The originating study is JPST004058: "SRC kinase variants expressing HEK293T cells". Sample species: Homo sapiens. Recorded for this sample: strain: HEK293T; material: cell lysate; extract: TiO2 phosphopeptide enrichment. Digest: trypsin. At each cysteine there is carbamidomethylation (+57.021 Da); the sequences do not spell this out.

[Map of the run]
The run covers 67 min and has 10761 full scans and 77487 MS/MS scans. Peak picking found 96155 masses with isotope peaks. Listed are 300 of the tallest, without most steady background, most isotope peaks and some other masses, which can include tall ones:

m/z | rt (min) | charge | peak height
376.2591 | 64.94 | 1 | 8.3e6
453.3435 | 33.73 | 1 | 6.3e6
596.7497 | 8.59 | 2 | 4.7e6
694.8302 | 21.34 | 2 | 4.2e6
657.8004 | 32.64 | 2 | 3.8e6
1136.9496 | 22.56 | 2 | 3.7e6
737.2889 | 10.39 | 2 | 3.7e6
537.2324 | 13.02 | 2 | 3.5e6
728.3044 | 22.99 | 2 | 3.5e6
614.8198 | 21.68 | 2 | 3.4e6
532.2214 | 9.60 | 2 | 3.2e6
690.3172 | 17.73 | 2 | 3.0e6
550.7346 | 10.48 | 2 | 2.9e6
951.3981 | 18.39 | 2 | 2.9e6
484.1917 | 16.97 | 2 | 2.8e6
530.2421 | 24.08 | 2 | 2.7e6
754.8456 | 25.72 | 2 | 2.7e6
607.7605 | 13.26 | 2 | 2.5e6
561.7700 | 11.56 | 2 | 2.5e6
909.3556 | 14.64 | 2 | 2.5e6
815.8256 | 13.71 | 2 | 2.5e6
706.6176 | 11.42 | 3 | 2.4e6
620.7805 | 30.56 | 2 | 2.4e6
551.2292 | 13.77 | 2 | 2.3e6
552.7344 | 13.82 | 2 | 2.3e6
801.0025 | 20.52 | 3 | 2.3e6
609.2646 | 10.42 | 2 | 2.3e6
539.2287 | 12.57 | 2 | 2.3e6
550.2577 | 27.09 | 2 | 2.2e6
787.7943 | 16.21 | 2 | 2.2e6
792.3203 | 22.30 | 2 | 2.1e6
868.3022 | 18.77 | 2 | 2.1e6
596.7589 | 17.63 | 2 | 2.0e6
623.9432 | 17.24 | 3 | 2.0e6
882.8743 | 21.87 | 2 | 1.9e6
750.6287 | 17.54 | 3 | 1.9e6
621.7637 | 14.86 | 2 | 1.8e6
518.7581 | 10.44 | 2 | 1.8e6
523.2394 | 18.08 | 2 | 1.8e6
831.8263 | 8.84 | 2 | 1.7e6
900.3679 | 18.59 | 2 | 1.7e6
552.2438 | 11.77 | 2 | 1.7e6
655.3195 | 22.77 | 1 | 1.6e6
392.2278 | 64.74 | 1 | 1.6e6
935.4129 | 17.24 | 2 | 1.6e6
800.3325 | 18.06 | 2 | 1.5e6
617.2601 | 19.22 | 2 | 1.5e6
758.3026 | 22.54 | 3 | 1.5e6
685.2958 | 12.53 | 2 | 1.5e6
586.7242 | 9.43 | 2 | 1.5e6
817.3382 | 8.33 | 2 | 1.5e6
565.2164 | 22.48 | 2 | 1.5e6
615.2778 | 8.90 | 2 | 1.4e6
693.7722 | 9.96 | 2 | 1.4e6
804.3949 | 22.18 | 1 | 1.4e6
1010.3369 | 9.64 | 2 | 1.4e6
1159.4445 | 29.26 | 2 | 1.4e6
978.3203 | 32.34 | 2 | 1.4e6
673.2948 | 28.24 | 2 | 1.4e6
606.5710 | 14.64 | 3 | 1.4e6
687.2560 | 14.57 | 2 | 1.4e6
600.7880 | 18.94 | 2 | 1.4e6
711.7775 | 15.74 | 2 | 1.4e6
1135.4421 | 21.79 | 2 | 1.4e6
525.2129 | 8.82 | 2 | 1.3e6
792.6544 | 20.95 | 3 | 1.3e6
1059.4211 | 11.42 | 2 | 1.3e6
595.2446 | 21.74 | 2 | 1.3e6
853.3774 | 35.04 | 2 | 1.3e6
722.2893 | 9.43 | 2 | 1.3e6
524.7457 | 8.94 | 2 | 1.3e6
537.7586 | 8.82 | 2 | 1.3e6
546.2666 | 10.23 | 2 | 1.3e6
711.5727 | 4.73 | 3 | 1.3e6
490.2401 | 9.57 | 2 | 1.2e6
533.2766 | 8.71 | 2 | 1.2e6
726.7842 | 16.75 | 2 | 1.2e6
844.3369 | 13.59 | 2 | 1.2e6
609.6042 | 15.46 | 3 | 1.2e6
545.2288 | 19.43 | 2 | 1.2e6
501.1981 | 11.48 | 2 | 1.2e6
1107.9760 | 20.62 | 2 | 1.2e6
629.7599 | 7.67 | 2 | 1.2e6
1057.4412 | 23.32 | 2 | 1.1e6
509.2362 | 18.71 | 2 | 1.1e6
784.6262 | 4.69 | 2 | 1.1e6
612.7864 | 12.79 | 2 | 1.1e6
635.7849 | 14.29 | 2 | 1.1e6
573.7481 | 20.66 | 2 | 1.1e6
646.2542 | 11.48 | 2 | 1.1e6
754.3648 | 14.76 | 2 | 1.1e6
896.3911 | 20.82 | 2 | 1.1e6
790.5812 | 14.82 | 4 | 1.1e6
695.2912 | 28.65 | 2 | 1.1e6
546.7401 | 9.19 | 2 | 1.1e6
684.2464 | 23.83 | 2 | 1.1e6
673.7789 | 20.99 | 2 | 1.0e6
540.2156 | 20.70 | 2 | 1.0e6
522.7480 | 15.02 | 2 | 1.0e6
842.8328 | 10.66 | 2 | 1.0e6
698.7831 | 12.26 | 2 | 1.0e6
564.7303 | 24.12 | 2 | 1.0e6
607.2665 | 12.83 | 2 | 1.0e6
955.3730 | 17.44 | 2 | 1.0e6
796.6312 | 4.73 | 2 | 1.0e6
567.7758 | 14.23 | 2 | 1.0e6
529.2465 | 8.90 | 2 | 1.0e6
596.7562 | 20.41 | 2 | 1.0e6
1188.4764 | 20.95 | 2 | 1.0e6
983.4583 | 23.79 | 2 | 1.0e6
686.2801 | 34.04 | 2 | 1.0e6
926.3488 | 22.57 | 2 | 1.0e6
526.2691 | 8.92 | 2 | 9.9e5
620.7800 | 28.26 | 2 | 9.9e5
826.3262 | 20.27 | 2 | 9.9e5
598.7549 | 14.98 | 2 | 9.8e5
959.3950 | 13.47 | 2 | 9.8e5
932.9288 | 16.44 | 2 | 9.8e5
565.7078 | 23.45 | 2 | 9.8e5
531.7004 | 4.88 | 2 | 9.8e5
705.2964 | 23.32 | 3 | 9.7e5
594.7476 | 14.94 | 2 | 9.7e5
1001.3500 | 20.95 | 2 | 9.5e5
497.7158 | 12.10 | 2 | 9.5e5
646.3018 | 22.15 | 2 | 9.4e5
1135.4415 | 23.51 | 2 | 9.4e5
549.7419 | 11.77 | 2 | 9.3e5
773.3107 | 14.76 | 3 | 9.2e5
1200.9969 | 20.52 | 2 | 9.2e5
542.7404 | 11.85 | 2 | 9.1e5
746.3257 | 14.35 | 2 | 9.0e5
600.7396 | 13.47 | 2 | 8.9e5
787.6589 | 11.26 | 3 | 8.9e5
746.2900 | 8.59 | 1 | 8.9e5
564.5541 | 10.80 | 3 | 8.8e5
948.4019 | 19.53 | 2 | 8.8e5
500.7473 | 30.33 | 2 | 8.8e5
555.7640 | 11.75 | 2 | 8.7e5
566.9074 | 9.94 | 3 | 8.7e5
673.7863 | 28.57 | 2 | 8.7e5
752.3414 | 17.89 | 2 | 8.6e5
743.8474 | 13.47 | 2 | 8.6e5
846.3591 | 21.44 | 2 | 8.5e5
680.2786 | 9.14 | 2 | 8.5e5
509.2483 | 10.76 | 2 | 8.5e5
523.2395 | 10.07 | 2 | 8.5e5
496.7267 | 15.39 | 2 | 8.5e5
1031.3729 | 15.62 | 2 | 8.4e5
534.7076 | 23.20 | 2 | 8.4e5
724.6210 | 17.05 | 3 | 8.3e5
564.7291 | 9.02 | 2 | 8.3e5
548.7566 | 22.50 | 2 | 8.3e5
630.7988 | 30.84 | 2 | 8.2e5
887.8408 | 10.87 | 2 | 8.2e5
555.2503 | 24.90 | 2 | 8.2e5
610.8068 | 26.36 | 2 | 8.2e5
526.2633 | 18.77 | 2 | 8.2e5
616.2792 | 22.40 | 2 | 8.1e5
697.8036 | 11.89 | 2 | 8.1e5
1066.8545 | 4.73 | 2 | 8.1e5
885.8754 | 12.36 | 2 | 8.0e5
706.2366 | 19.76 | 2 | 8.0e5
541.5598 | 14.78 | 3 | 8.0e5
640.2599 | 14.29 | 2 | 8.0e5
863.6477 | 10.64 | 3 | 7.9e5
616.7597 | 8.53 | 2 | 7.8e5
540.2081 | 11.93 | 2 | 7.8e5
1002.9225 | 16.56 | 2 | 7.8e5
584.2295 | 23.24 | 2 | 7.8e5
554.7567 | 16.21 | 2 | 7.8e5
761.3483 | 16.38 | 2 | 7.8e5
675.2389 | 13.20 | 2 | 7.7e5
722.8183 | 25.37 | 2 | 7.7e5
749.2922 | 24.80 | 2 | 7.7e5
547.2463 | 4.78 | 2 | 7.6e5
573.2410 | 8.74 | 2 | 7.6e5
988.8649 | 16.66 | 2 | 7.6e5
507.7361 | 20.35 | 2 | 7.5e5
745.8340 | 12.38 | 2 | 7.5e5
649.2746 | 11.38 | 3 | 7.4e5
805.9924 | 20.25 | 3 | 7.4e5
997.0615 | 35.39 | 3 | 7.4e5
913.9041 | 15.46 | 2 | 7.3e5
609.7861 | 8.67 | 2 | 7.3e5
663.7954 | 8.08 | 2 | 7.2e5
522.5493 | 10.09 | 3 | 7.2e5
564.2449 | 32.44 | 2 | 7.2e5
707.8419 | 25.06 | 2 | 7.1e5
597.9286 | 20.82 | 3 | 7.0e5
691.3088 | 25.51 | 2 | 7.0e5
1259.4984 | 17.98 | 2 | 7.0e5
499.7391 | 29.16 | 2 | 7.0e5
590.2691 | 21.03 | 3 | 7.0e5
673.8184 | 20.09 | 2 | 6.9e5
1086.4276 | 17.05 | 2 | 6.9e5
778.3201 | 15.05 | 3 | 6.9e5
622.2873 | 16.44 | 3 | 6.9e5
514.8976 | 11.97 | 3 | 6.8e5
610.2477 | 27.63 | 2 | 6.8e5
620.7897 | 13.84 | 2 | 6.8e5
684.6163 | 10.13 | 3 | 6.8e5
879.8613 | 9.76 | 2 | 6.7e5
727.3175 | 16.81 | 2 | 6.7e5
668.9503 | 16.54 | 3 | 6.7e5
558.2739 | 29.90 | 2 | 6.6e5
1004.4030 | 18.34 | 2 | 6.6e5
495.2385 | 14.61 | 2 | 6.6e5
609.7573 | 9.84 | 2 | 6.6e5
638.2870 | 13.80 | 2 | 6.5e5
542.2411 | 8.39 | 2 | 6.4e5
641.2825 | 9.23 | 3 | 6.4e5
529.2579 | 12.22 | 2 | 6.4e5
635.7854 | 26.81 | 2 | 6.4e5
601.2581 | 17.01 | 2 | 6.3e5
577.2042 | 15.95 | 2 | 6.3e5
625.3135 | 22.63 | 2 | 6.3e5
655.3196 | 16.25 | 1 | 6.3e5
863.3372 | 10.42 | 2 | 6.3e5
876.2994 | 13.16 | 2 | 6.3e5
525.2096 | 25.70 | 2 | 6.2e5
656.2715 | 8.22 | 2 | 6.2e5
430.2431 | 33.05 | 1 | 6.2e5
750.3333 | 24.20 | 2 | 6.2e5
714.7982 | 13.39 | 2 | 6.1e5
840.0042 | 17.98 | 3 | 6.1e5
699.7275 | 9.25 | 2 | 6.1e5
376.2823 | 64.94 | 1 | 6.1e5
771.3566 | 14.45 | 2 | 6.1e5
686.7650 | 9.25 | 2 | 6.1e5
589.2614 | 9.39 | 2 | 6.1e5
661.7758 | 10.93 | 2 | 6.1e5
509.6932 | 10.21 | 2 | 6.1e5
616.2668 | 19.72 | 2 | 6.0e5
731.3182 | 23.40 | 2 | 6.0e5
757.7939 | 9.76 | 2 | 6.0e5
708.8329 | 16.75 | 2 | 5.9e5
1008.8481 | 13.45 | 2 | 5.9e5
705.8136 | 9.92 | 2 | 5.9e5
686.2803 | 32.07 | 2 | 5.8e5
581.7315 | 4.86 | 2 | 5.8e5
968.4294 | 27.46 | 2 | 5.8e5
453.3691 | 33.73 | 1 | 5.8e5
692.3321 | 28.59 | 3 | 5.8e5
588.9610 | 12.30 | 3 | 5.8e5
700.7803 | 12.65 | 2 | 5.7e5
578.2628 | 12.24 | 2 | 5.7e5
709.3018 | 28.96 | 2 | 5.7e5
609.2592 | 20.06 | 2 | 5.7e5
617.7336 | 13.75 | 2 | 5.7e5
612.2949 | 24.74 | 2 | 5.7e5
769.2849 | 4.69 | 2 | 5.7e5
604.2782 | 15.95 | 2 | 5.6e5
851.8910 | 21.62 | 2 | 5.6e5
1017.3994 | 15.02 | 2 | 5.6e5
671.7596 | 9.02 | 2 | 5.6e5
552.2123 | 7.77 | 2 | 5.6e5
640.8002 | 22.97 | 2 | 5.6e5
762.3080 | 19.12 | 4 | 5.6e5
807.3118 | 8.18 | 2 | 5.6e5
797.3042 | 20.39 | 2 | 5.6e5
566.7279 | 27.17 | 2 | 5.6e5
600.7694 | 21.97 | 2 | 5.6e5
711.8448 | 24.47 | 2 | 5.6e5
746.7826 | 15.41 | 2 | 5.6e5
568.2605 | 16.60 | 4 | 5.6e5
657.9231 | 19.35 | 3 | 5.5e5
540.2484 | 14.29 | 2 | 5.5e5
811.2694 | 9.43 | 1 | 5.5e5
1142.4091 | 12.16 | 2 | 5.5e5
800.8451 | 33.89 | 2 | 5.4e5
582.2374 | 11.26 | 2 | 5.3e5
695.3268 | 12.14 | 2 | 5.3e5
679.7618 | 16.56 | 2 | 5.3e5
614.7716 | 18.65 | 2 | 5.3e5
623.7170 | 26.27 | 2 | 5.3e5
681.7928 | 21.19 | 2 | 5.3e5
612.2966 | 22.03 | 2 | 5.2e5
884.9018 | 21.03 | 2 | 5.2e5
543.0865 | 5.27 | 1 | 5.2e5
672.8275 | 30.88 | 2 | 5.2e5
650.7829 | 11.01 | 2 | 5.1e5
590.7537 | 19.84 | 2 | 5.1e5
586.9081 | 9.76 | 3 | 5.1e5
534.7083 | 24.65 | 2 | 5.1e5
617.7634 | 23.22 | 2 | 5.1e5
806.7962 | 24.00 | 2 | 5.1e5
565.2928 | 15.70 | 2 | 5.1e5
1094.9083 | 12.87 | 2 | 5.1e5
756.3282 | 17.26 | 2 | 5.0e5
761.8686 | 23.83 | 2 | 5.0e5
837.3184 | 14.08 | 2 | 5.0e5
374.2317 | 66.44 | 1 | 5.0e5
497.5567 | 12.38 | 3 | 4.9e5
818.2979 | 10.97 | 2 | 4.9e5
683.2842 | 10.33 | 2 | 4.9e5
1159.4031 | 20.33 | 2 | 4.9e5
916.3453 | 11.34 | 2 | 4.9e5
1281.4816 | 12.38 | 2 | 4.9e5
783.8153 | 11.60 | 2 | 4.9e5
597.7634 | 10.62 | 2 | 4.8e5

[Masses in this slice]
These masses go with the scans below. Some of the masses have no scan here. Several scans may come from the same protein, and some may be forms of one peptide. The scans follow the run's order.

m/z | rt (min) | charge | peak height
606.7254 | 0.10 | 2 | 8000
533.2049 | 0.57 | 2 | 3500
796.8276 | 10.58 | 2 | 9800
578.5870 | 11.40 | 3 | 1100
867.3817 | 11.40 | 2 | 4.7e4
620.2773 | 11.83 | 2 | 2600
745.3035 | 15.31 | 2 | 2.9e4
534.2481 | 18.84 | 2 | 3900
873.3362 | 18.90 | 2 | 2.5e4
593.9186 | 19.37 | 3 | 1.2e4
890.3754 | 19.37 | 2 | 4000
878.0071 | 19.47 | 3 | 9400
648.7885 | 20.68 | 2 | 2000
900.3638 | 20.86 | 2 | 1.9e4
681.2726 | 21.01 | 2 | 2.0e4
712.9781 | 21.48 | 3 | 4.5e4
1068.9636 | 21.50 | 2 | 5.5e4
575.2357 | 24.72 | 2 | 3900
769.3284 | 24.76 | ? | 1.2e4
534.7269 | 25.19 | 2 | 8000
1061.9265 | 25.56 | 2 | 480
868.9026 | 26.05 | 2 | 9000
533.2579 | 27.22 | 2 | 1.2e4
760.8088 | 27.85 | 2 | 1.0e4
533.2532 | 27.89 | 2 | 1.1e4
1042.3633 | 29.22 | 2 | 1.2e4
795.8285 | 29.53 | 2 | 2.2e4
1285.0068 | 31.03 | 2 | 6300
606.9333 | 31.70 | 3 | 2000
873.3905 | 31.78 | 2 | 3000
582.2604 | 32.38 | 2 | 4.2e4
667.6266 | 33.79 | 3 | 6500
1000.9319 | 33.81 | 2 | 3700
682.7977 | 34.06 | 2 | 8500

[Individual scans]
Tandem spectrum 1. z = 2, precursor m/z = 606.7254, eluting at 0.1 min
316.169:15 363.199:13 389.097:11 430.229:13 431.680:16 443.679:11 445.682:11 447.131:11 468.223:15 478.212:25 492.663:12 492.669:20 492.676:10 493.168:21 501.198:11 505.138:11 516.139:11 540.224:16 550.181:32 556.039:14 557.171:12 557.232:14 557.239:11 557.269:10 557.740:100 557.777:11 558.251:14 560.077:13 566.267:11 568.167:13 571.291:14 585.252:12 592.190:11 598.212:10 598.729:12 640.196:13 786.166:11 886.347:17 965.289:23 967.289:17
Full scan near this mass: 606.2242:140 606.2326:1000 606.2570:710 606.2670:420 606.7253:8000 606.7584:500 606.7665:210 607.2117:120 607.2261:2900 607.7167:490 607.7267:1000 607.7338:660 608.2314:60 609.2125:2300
Candidate sequences:
- LDS(ph)HSDDDTK [0.50]
- LDSHS(ph)DDDTK [0.40]
From: Centrosome-associated protein 350 (CEP350, Q5VT06)
Interpreted peaks for the first candidate: 478.212 y4, 492.669 y8^2, 550.181 y9^2, 965.289 b8, 886.347 y8-98, 967.289 y8-17, 443.679 y8-98^2, 501.198 y9-98^2, 557.740 parent-98^2, 598.212 parent-17^2, 493.168 y8^2 13C

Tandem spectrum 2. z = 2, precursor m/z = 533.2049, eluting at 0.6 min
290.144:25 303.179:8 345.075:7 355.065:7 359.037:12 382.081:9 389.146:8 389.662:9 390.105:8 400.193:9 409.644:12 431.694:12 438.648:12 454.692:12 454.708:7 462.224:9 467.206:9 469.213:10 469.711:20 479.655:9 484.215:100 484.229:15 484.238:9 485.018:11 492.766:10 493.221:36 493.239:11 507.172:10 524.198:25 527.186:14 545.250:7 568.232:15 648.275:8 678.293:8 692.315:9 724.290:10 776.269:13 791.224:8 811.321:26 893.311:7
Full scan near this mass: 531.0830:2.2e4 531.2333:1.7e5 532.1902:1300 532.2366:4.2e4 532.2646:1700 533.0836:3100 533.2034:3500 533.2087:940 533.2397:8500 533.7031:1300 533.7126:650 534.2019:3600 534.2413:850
Candidate sequences:
- SRSS(ph)YDDR [0.70]
- SRS(ph)SYDDR [0.15]
From: Dual specificity protein kinase CLK2 (CLK2, P49760)
Interpreted peaks for the first candidate: 290.144 y2, 568.232 y4, 776.269 b6, 724.290 y6-98, 400.193 b4-98, 678.293 b6-98, 303.179 a3, 484.215 parent-98^2, 524.198 parent-18^2

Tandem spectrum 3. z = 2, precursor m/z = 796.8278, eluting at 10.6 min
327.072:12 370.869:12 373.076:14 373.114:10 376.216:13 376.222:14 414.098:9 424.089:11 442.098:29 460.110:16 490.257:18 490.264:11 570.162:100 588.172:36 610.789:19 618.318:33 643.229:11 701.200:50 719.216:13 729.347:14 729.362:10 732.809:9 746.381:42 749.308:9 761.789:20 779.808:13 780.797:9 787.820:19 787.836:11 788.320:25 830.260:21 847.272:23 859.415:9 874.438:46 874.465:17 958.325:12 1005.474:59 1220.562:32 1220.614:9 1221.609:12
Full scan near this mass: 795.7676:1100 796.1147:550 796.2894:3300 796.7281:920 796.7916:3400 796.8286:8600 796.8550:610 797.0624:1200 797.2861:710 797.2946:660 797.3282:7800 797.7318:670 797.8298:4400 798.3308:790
Candidate sequences:
- EY(ph)SQMQQQNTQK [0.99]
From: PHD finger protein 10 (PHF10, Q8WUB8)
Interpreted peaks: 376.222 y3, 490.264 y4, 618.318 y5, 746.381 y6, 874.438 y7, 1005.474 y8, 1220.562 y10, 610.789 y10^2, 373.076 b2, 460.110 b3, 588.172 b4, 719.216 b5, 847.272 b6, 729.347 y6-17, 442.098 b3-18, 570.162 b4-18, 701.200 b5-18, 787.820 parent-18^2, 788.320 parent-17^2

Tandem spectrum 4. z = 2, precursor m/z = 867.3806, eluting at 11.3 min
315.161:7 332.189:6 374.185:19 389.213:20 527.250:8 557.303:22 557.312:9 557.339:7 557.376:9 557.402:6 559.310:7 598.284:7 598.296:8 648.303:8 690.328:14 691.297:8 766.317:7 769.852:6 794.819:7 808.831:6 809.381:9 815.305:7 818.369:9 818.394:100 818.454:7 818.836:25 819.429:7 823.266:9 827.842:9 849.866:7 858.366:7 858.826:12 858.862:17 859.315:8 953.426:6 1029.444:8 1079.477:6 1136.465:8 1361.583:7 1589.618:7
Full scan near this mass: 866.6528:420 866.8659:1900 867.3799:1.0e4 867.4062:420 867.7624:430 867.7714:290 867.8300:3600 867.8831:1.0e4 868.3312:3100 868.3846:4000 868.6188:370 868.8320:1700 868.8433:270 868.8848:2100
Candidate sequences:
- RSEPQPEEGS(ph)PAGGQK [0.90]
From: DNA (cytosine-5)-methyltransferase 3A (DNMT3A, Q9Y6K1)
Interpreted peaks: 332.189 y3, 389.213 y4, 557.303 y6, 1136.465 y11, 1361.583 y13, 598.296 b5, 953.426 b8, 315.161 y3-17, 1079.477 b10-98, 818.394 parent-98^2, 858.366 parent-18^2, 858.862 parent-17^2

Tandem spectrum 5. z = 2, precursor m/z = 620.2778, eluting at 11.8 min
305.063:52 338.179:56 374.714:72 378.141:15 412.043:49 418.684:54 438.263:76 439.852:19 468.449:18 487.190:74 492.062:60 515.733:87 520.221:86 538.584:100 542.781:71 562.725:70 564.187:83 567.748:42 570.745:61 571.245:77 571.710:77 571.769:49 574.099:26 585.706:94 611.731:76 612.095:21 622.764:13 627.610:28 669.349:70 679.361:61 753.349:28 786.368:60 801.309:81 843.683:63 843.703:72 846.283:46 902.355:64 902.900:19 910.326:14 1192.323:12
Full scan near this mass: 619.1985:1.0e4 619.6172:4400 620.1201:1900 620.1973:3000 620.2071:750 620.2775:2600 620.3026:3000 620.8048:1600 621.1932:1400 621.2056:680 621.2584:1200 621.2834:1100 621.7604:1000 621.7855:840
Candidate sequences:
- SIHTGEQPY(ph)K [0.90]
From: Zinc finger protein 600 (ZNF600, Q6ZNG1) (or a close relative)
Interpreted peaks: 487.190 y3, 801.309 y6, 902.355 y7, 338.179 b3, 753.349 b7, 567.748 y9-18^2

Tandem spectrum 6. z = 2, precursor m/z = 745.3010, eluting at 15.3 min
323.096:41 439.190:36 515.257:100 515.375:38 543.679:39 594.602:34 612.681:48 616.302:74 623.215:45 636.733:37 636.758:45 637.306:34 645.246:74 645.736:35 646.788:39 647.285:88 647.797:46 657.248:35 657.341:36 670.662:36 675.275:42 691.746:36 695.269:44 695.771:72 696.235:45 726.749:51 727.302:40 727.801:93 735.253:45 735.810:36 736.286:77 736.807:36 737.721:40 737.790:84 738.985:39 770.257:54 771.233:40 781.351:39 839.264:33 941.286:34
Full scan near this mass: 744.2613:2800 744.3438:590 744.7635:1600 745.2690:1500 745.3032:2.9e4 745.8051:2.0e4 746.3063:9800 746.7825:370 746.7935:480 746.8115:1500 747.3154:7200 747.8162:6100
Candidate sequences:
- SLDNNYS(ph)TPNER [0.65]
- S(ph)LDNNYSTPNER [0.10]
- SLDNNY(ph)STPNER [0.10]
From: Catenin delta-1 (CTNND1, O60716)
Interpreted peaks for the first candidate: 515.257 y4, 616.302 y5, 645.246 y10^2, 636.733 y10-17^2, 736.286 parent-18^2

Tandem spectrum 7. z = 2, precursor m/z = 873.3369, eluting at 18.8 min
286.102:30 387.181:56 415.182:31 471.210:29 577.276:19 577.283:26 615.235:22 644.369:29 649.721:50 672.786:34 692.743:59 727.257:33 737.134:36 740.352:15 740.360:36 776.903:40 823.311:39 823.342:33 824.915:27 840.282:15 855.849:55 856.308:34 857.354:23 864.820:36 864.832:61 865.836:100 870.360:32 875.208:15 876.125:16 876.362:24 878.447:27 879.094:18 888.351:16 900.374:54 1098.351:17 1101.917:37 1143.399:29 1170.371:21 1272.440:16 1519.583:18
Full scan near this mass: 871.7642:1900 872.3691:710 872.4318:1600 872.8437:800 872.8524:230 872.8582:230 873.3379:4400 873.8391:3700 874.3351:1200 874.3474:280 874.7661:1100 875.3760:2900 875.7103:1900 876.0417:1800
Candidate sequences:
- TPDTSTY(ph)CYETAEK [0.75]
- TPDTS(ph)TYCYETAEK [0.10]
From: Microtubule-associated protein 1B (MAP1B, P46821)
Interpreted peaks for the first candidate: 577.283 y5, 740.352 y6, 900.374 y7, 1143.399 y8, 415.182 b4, 864.820 parent-17^2

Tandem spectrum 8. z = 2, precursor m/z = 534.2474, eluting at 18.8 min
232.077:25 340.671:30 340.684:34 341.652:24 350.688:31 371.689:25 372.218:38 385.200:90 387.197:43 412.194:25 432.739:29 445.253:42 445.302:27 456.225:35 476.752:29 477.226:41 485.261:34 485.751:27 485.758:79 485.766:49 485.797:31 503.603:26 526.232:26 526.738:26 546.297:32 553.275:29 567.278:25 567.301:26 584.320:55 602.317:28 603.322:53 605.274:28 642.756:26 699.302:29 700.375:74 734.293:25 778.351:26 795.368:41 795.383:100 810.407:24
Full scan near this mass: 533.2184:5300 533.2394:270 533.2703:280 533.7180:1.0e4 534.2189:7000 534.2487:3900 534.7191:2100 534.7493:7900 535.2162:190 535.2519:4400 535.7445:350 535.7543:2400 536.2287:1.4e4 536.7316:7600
Candidate sequences:
- SLS(ph)PGTGGGVR [0.90]
- S(ph)LSPGTGGGVR [0.05]
From: PHD finger protein 1 (PHF1, O43189)
Interpreted peaks for the first candidate: 445.253 y5, 546.297 y6, 603.322 y7, 700.375 y8, 350.688 y8^2, 385.200 y9-98^2, 485.261 parent-98^2

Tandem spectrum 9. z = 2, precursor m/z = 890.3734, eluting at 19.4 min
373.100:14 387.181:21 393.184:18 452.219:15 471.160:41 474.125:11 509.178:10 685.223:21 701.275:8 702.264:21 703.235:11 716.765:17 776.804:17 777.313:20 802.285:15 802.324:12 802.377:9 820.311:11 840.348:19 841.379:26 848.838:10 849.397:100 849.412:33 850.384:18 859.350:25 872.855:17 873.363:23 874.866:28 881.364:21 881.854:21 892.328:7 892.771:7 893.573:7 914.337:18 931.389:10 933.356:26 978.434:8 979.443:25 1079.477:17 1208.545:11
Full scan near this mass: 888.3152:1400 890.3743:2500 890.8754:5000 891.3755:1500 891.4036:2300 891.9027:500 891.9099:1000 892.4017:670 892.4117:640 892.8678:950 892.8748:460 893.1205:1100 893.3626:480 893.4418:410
Candidate sequences:
- VQY(ph)TETEPYHNYR [0.98]
From: Zinc finger CCCH domain-containing protein 18 (ZC3H18, Q86VM9)
Interpreted peaks: 452.219 y3, 849.397 y6, 978.434 y7, 1079.477 y8, 1208.545 y9, 776.804 y11^2, 471.160 b3, 802.285 b6, 841.379 parent-98^2, 881.364 parent-18^2, 881.854 parent-17^2, 474.125 int(Y(ph)TE)

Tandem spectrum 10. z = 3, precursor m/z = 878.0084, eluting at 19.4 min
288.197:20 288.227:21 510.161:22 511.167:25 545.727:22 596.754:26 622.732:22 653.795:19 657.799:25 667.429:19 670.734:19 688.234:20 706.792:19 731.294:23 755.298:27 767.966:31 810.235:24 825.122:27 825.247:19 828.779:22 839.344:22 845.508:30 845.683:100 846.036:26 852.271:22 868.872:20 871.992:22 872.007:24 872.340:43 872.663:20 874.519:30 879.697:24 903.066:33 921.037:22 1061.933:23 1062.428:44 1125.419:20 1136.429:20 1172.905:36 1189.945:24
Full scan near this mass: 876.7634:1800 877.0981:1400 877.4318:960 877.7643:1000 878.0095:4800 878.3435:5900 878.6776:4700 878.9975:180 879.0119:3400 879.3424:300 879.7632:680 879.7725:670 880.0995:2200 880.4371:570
Candidate sequences:
- GPTSS(ph)PCEEEGDEGEEDRTSDLR [0.45]
- GPTS(ph)SPCEEEGDEGEEDRTSDLR [0.10]
From: Zinc finger CCCH domain-containing protein 18 (ZC3H18, Q86VM9), if the peptide is right
Interpreted peaks for the first candidate: 653.795 y11^2, 868.872 y15^2, 1061.933 y18^2, 510.161 b5, 1172.905 b21^2, 731.294 y13-17^2, 1136.429 y19-18^2, 872.007 parent-18^3, 872.340 parent-17^3, 1062.428 y18^2 13C

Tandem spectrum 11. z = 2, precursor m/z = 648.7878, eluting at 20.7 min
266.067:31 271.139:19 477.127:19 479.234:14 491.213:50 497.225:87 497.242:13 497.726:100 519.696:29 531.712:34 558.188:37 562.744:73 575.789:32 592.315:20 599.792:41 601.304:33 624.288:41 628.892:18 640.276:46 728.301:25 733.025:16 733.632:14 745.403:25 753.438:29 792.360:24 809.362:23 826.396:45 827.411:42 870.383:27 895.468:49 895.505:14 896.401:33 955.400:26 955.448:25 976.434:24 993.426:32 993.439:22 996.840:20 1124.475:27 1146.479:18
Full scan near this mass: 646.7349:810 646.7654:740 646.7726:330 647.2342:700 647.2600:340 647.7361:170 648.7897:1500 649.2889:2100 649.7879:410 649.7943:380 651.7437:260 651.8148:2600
Candidate sequences:
- TAMPSPGVS(ph)QNK [0.80]
- TAMPS(ph)PGVSQNK [0.10]
From: B-cell CLL/lymphoma 9-like protein (BCL9L, Q86UU0)
Interpreted peaks for the first candidate: 809.362 y7, 896.401 y8, 993.439 y9, 497.225 y9^2, 1124.475 y10, 562.744 y10^2, 895.468 y9-98, 624.288 b7-18, 599.792 parent-98^2, 640.276 parent-17^2, 497.726 y9^2 13C

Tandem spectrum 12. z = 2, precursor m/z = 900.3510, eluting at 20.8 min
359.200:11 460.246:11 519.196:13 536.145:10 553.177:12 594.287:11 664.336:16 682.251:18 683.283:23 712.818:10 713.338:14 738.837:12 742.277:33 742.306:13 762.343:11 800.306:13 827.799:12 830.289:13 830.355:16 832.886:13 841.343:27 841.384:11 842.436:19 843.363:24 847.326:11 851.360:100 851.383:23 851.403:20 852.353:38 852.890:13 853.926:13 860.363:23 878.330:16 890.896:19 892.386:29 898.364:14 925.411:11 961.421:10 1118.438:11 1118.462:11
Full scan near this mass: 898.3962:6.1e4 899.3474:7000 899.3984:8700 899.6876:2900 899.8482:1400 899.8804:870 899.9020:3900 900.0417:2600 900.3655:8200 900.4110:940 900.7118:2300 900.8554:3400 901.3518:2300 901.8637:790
Candidate sequences:
- TTRTS(ph)DVGGYYY(ph)EK [0.55]
- TTRTS(ph)DVGGYY(ph)YEK [0.20]
- TTRT(ph)SDVGGYYY(ph)EK [0.05]
From: Microtubule-associated protein 1B (MAP1B, P46821), if the peptide is right
Interpreted peaks for the first candidate: 682.251 y4, 359.200 b3, 460.246 b4, 742.277 b6, 841.343 b7, 898.364 b8, 1118.462 b10, 851.360 parent-98^2, 536.145 int(YY(ph)E)

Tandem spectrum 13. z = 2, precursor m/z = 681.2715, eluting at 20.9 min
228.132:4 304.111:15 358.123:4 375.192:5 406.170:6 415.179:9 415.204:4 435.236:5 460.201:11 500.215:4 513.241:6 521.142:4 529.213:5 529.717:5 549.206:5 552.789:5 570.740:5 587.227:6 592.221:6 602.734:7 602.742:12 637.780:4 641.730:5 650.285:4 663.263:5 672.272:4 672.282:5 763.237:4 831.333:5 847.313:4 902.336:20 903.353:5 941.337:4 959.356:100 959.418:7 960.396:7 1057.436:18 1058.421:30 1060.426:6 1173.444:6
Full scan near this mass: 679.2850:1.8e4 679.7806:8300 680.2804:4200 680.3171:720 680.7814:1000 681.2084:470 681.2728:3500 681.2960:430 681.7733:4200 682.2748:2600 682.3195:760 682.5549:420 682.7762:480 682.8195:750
Candidate sequences:
- TSDVGGY(ph)YYEK [0.35]
- TSDVGGYYY(ph)EK [0.30]
- TSDVGGYY(ph)YEK [0.20]
From: Microtubule-associated protein 1B (MAP1B, P46821)
Interpreted peaks for the first candidate: 902.336 y6, 959.356 y7, 1058.421 y8, 529.717 y8^2, 1173.444 y9, 587.227 y9^2, 304.111 b3, 460.201 b5, 941.337 y7-18, 672.272 parent-18^2, 521.142 int(GGY(ph)Y)

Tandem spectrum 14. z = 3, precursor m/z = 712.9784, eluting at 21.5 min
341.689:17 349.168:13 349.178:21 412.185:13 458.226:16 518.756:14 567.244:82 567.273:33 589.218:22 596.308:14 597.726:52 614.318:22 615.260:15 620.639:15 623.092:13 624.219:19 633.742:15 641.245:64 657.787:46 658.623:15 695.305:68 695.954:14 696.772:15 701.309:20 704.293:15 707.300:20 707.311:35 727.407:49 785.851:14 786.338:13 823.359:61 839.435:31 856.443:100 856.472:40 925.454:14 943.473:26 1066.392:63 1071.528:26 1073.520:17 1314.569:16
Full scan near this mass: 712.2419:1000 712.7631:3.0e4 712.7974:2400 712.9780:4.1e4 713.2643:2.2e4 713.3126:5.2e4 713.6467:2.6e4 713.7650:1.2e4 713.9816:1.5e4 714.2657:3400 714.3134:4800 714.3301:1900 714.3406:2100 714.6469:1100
Candidate sequences:
- KINEELESQY(ph)QQSMDSK [0.99]
From: Small acidic protein (SMAP, O00193)
Interpreted peaks: 349.168 y3, 567.244 y5, 695.305 y6, 823.359 y7, 412.185 y7^2, 1066.392 y8, 597.726 y9^2, 641.245 y10^2, 614.318 b5, 727.407 b6, 856.443 b7, 943.473 b8, 1071.528 b9, 1314.569 b10, 657.787 b10^2, 785.851 b12^2, 589.218 y9-17^2, 696.772 y11-18^2, 596.308 b5-18, 925.454 b8-18, 707.300 parent-17^3, 458.226 int(LESQ)

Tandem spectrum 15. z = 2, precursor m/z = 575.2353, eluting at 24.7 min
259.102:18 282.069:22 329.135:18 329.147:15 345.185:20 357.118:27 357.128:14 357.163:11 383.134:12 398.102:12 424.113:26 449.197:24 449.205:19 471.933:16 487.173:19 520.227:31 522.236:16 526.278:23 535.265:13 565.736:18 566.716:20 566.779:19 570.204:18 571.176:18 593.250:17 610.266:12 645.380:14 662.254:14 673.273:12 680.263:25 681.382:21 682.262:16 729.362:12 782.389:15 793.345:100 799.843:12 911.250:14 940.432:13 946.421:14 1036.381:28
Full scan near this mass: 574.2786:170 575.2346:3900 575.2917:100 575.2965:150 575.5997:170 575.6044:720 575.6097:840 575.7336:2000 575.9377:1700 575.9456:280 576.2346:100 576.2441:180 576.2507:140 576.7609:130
Candidate sequences:
- LY(ph)ICAGCGR [0.99]
From: Zinc finger protein 771 (ZNF771, Q7L3S4)
Interpreted peaks: 449.197 y4, 520.227 y5, 680.263 y6, 793.345 y7, 1036.381 y8, 357.118 b2, 566.716 parent-17^2

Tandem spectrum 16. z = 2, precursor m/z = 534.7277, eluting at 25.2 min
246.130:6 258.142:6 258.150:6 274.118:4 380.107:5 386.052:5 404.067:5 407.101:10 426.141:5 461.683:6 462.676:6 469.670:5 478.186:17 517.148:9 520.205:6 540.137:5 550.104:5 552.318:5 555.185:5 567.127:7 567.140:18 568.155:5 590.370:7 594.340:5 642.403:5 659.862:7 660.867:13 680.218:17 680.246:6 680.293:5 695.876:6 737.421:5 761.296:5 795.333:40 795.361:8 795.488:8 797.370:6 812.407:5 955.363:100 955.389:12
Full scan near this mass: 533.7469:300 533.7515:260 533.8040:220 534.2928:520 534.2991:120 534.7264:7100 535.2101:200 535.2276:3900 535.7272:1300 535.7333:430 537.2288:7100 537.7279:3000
Candidate sequences:
- LCY(ph)YIEK [0.85]
- LCYY(ph)IEK [0.10]
From: Sex comb on midleg-like protein 2 (SCML2, Q9UQR0)
Interpreted peaks for the first candidate: 795.333 y5, 955.363 y6, 478.186 y6^2, 274.118 b2, 517.148 b3, 680.218 b4, 258.142 y2-18, 469.670 y6-17^2, 246.130 a2, 404.067 int(CY(ph)), 407.101 int(Y(ph)Y)

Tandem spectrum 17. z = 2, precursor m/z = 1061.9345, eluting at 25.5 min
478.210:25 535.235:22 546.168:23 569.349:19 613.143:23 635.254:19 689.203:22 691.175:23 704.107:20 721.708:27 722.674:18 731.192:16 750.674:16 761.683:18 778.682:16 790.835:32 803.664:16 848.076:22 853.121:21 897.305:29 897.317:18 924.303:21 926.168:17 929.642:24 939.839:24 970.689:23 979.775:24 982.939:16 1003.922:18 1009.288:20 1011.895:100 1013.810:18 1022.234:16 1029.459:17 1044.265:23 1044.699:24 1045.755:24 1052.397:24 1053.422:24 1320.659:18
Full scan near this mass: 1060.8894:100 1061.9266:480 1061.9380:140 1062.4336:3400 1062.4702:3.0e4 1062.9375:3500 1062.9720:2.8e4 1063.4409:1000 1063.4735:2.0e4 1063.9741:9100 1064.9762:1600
Candidate sequences:
- FQGEY(ph)GS(ph)DPEERPPNLK [0.60]
From: U3 small nucleolar RNA-associated protein 25 homolog (UTP25, Q68CQ4), if the peptide is right
Interpreted peaks: 1044.265 b8, 1320.659 y12-98, 1053.422 parent-17^2

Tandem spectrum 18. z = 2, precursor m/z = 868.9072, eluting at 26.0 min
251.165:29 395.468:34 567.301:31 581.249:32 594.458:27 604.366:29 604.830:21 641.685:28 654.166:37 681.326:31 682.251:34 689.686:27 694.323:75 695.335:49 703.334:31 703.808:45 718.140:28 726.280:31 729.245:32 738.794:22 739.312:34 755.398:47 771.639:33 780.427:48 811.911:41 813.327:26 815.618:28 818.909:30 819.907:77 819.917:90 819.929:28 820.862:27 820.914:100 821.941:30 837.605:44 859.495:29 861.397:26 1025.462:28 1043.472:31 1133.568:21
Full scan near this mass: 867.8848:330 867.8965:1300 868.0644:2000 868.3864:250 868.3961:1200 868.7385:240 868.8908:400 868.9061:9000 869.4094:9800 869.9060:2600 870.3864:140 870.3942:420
Candidate sequences:
- RKS(ph)ELPQDVY(ph)TIK [0.90]
From: Serine/threonine-protein phosphatase 2A 56 kDa regulatory subunit delta isoform (PPP2R5D, Q14738)
Interpreted peaks: 703.334 y5, 1043.472 y8, 581.249 b4, 694.323 b5, 739.312 b11^2, 1025.462 y8-18, 819.917 parent-98^2

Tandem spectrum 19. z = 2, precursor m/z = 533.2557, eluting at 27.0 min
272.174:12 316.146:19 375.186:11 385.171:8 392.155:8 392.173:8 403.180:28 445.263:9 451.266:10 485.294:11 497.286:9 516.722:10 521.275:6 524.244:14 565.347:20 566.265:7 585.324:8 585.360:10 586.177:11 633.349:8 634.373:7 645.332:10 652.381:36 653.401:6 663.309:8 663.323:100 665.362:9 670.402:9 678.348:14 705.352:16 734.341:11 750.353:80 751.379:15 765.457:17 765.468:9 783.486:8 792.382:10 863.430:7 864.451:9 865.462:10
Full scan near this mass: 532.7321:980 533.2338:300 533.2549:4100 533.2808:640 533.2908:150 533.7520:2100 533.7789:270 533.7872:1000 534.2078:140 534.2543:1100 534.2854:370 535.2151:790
Candidate sequences:
- SDISPLT(ph)PR [0.99]
From: Microtubule-associated protein 1B (MAP1B, P46821)
Interpreted peaks: 272.174 y2, 566.265 y4, 663.323 y5, 750.353 y6, 863.430 y7, 316.146 b3, 403.180 b4, 565.347 y5-98, 652.381 y6-98, 765.457 y7-98, 385.171 b4-18, 375.186 a4, 524.244 parent-18^2, 392.155 int(PLT(ph))

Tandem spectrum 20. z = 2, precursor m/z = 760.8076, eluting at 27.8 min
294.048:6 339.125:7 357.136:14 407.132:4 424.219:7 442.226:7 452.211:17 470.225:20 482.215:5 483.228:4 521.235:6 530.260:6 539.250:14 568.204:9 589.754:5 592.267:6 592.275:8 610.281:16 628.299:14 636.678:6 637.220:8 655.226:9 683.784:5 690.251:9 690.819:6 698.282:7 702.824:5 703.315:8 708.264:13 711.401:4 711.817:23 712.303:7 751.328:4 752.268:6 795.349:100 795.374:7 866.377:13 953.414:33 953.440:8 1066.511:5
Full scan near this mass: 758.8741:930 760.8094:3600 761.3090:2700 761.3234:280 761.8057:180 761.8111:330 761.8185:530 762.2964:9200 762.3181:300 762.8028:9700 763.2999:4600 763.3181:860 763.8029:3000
Candidate sequences:
- ETGS(ph)ISAPSECFR [0.75]
- ET(ph)GSISAPSECFR [0.25]
From: Sex comb on midleg-like protein 2 (SCML2, Q9UQR0)
Interpreted peaks for the first candidate: 482.215 y3, 698.282 y5, 795.349 y6, 866.377 y7, 953.414 y8, 1066.511 y9, 568.204 b5, 655.226 b6, 357.136 b4-98, 470.225 b5-98, 637.220 b6-18, 628.299 b7-98, 708.264 b7-18, 711.817 parent-98^2

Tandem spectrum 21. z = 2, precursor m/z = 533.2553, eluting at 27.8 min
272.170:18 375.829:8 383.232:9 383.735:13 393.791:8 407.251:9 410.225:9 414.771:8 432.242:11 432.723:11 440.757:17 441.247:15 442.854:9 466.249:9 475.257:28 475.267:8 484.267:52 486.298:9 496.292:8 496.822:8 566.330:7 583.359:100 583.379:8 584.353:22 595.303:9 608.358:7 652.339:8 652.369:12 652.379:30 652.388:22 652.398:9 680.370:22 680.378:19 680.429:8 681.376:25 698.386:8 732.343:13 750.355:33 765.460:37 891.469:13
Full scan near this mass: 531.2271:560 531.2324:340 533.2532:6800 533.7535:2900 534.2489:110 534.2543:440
Candidate sequences:
- SDIS(ph)PLTPR [0.99]
From: Microtubule-associated protein 1B (MAP1B, P46821)
Interpreted peaks: 272.170 y2, 486.298 y4, 583.359 y5, 750.355 y6, 566.330 y5-17, 652.379 y6-98, 732.343 y6-18, 765.460 y7-98, 383.232 y7-98^2, 595.303 b6-98, 484.267 parent-98^2

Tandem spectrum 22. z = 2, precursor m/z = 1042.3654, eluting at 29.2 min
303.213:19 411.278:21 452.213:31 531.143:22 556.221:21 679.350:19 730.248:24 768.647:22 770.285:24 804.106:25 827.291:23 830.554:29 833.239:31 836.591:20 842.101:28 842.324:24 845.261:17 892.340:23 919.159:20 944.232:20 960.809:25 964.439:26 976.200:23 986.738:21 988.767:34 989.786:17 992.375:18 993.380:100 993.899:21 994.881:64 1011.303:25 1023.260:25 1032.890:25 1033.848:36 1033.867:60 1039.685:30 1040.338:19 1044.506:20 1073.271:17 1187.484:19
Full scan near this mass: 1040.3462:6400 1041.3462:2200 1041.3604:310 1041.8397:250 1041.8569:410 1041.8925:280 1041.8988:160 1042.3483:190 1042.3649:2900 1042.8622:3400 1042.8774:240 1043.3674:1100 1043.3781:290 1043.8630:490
Candidate sequences: no peptide assigned

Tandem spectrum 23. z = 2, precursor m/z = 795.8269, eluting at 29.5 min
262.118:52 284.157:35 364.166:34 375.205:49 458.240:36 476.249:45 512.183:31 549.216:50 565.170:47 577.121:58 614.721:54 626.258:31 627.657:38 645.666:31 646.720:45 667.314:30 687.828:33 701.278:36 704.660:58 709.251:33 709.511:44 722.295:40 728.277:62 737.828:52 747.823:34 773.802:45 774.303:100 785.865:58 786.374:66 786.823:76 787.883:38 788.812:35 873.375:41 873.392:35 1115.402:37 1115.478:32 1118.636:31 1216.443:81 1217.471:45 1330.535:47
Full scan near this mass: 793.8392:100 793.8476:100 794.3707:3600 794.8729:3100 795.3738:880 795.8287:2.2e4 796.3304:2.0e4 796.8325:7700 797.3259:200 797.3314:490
Candidate sequences:
- FNLTY(ph)VSHDGDDK [0.80]
- FNLTYVS(ph)HDGDDK [0.10]
From: Threonine--tRNA ligase 1, cytoplasmic (TARS1, P26639)
Interpreted peaks for the first candidate: 549.216 y5, 1115.402 y9, 1216.443 y10, 722.295 y12^2, 262.118 b2, 375.205 b3, 476.249 b4, 458.240 b4-18, 701.278 b5-18, 786.823 parent-18^2

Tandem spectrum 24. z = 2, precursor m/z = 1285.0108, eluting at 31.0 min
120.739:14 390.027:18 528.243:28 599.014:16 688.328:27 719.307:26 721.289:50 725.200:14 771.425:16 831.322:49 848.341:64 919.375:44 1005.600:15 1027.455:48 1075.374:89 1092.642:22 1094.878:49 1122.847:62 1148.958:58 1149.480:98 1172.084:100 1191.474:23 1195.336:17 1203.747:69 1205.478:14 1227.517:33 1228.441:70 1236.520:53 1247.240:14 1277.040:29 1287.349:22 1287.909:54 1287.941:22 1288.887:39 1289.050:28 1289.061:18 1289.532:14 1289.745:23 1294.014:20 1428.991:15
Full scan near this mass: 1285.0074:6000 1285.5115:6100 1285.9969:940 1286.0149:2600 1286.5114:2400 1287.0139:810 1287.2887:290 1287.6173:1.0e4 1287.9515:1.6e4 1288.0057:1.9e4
Candidate sequences:
- TATCHSSSSPPIDAAS(ph)AEPY(ph)GFR [0.40]
- T(ph)ATCHSSSSPPIDAASAEPY(ph)GFR [0.05]
From: Microtubule-associated protein 1B (MAP1B, P46821), if the peptide is right
Interpreted peaks for the first candidate: 848.341 y6, 1228.441 y10, 919.375 b9, 831.322 y6-17, 1148.958 b22-98^2

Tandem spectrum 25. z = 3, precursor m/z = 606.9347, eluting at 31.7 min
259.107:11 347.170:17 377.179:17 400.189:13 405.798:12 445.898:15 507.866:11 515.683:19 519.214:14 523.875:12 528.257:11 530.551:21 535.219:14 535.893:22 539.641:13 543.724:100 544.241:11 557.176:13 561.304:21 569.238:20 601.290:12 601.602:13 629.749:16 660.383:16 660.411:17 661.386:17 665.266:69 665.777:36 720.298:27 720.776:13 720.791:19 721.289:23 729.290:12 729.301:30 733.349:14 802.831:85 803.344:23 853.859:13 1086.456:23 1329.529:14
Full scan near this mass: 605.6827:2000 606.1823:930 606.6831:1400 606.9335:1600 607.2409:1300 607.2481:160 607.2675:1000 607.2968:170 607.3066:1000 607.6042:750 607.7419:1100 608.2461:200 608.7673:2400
Candidate sequences:
- LTFQAGDPY(ph)Y(ph)ISKR [0.90]
From: DNA (cytosine-5)-methyltransferase 3A (DNMT3A, Q9Y6K1)
Interpreted peaks: 1086.456 y7, 543.724 y7^2, 629.749 y9^2, 1329.529 y10, 665.266 y10^2, 729.301 y11^2, 802.831 y12^2, 569.238 y13^3, 561.304 b5, 733.349 b7, 535.219 y7-17^2, 720.298 y11-18^2, 720.776 y11-17^2, 601.290 b6-17, 347.170 int(FQA), 377.179 int(TFQ)

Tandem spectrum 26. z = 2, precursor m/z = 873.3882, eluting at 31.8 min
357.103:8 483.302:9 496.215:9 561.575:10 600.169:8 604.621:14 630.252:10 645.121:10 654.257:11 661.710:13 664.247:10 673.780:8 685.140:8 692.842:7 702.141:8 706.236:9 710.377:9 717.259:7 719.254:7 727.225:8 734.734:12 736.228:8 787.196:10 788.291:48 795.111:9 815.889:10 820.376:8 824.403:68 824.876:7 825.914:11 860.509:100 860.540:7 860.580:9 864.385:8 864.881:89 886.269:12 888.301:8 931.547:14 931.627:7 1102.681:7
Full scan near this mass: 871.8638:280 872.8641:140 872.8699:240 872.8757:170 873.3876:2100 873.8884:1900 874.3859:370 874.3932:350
Candidate sequences:
- CS(ph)DSDGLAPPQHLIR [0.50]
- CSDS(ph)DGLAPPQHLIR [0.40]
From: Cellular tumor antigen p53 (TP53, P04637)
Interpreted peaks for the first candidate: 860.509 y7, 931.547 y8, 645.121 b5, 702.141 b6, 886.269 b8, 788.291 b8-98, 664.247 b12-18^2, 824.403 parent-98^2, 864.385 parent-18^2, 864.881 parent-17^2

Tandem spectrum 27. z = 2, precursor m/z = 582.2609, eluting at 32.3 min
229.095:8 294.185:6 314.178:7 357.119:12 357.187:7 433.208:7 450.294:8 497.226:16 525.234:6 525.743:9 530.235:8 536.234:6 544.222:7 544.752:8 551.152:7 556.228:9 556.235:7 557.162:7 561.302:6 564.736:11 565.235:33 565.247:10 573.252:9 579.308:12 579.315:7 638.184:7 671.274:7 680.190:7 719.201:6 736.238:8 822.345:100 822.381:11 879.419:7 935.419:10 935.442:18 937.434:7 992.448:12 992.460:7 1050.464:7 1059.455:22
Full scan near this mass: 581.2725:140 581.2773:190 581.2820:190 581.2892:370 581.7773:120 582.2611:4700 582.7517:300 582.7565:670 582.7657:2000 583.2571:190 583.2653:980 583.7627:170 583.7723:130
Candidate sequences:
- NGGIY(ph)EGVFK [0.99]
From: Ataxin-2 (ATXN2, Q99700)
Interpreted peaks: 294.185 y2, 579.315 y5, 822.345 y6, 935.419 y7, 992.448 y8, 525.234 y9^2, 229.095 b3, 561.302 y5-18, 573.252 parent-18^2, 433.208 int(EGVF)

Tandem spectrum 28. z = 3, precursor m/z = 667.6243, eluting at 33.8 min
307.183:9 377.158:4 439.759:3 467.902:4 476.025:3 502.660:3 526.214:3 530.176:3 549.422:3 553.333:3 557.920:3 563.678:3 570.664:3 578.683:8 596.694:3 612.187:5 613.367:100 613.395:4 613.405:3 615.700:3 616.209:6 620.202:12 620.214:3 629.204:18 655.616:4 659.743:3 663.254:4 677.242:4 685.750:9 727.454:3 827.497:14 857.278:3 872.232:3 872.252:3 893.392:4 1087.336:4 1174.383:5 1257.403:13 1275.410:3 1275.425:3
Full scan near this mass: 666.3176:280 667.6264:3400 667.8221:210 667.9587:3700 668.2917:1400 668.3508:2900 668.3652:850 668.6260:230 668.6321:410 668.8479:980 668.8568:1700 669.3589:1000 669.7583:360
Candidate sequences:
- SQSSHSY(ph)DDSTLPLIDR [0.85]
From: Catenin delta-1 (CTNND1, O60716)
Interpreted peaks: 613.367 y5, 307.183 y5^2, 827.497 y7, 893.392 y15^2, 857.278 b7, 1087.336 b9, 1174.383 b10, 1275.410 b11, 578.683 b10-18^2, 1257.403 b11-18, 629.204 b11-18^2, 685.750 b12-18^2

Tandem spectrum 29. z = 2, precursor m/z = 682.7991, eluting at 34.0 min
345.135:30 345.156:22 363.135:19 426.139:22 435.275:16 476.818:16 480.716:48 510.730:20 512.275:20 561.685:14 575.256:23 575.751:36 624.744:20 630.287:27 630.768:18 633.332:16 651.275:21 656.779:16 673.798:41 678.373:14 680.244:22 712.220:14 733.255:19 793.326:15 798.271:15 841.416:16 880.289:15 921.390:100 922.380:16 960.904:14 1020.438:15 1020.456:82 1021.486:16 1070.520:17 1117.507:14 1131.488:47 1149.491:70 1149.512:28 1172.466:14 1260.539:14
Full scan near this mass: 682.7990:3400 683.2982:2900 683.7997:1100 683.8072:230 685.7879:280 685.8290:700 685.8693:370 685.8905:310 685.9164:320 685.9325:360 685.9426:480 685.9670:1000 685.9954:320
Candidate sequences:
- SQEVY(ph)ENFLR [0.90]
From: Paired amphipathic helix protein Sin3b (SIN3B, O75182)
Interpreted peaks: 435.275 y3, 921.390 y6, 1020.456 y7, 510.730 y7^2, 1149.491 y8, 575.256 y8^2, 345.135 b3, 1131.488 y8-18, 1260.539 y9-17, 630.287 y9-18^2, 630.768 y9-17^2, 798.271 b6-18, 1172.466 b9-18, 673.798 parent-18^2

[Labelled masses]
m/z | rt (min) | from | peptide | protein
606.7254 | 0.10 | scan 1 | LDS(ph)HSDDDTK (site uncertain) | CEP350
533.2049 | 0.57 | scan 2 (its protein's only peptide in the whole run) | SRSS(ph)YDDR (site uncertain) | CLK2 (rests on one peptide)
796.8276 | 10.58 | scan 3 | EY(ph)SQMQQQNTQK | PHF10
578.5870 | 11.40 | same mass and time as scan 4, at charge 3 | RSEPQPEEGS(ph)PAGGQK | DNMT3A
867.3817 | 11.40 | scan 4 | RSEPQPEEGS(ph)PAGGQK | DNMT3A
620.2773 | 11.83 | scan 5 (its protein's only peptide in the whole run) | SIHTGEQPY(ph)K | ZNF600 (or a close relative) (rests on one peptide)
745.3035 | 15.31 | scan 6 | SLDNNYS(ph)TPNER (site uncertain) | CTNND1
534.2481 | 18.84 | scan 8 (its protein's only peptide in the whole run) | SLS(ph)PGTGGGVR (site uncertain) | PHF1 (rests on one peptide)
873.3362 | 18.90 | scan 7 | TPDTSTY(ph)CYETAEK (site uncertain) | MAP1B
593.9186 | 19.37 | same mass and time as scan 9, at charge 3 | VQY(ph)TETEPYHNYR | ZC3H18
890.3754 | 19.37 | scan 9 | VQY(ph)TETEPYHNYR | ZC3H18
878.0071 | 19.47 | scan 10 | GPTSS(ph)PCEEEGDEGEEDRTSDLR (only a guess) | ZC3H18, if the peptide is right
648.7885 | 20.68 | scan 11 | TAMPSPGVS(ph)QNK (site uncertain) | BCL9L
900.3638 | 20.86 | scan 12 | TTRTS(ph)DVGGYYY(ph)EK (uncertain) | MAP1B, if the peptide is right
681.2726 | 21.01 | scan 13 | TSDVGGY(ph)YYEK (site uncertain) | MAP1B
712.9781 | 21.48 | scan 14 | KINEELESQY(ph)QQSMDSK | SMAP
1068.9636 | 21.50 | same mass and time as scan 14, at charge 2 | KINEELESQY(ph)QQSMDSK | SMAP
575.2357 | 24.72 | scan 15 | LY(ph)ICAGCGR | ZNF771
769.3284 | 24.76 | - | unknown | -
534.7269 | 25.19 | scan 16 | LCY(ph)YIEK (site uncertain) | SCML2
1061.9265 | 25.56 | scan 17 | FQGEY(ph)GS(ph)DPEERPPNLK (uncertain) | UTP25, if the peptide is right
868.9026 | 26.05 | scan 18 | RKS(ph)ELPQDVY(ph)TIK | PPP2R5D
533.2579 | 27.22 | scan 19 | SDISPLT(ph)PR | MAP1B
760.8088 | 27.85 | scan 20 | ETGS(ph)ISAPSECFR (site uncertain) | SCML2
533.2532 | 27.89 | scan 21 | SDIS(ph)PLTPR | MAP1B
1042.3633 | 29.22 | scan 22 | unknown | -
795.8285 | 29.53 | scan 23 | FNLTY(ph)VSHDGDDK (site uncertain) | TARS1
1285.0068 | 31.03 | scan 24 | TATCHSSSSPPIDAAS(ph)AEPY(ph)GFR (only a guess) | MAP1B, if the peptide is right
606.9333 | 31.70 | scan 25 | LTFQAGDPY(ph)Y(ph)ISKR | DNMT3A
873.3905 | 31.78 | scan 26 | CS(ph)DSDGLAPPQHLIR (site uncertain) | TP53
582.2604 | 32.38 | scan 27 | NGGIY(ph)EGVFK | ATXN2
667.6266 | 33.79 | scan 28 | SQSSHSY(ph)DDSTLPLIDR | CTNND1
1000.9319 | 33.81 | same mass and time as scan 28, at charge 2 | SQSSHSY(ph)DDSTLPLIDR | CTNND1
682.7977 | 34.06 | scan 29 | SQEVY(ph)ENFLR | SIN3B

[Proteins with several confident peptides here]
- Scans 4 and 25: 2 peptides of DNA (cytosine-5)-methyltransferase 3A (DNMT3A, Q9Y6K1). These scans cover residues 96-111 and 188-201 of its 912 residues.
- Scans 6 and 28: 2 peptides of Catenin delta-1 (CTNND1, O60716). These scans cover residues 859-875 and 899-910 of its 968 residues.
- Scans 7, 13, 19 and 21: 3 peptides of Microtubule-associated protein 1B (MAP1B, P46821). These scans cover residues 1782-1790, 1898-1908 and 2034-2047 of its 2468 residues. Scans 12 and 24 may belong here too.
- Scans 16 and 20: 2 peptides of Sex comb on midleg-like protein 2 (SCML2, Q9UQR0). These scans cover residues 41-53 and 687-693 of its 700 residues.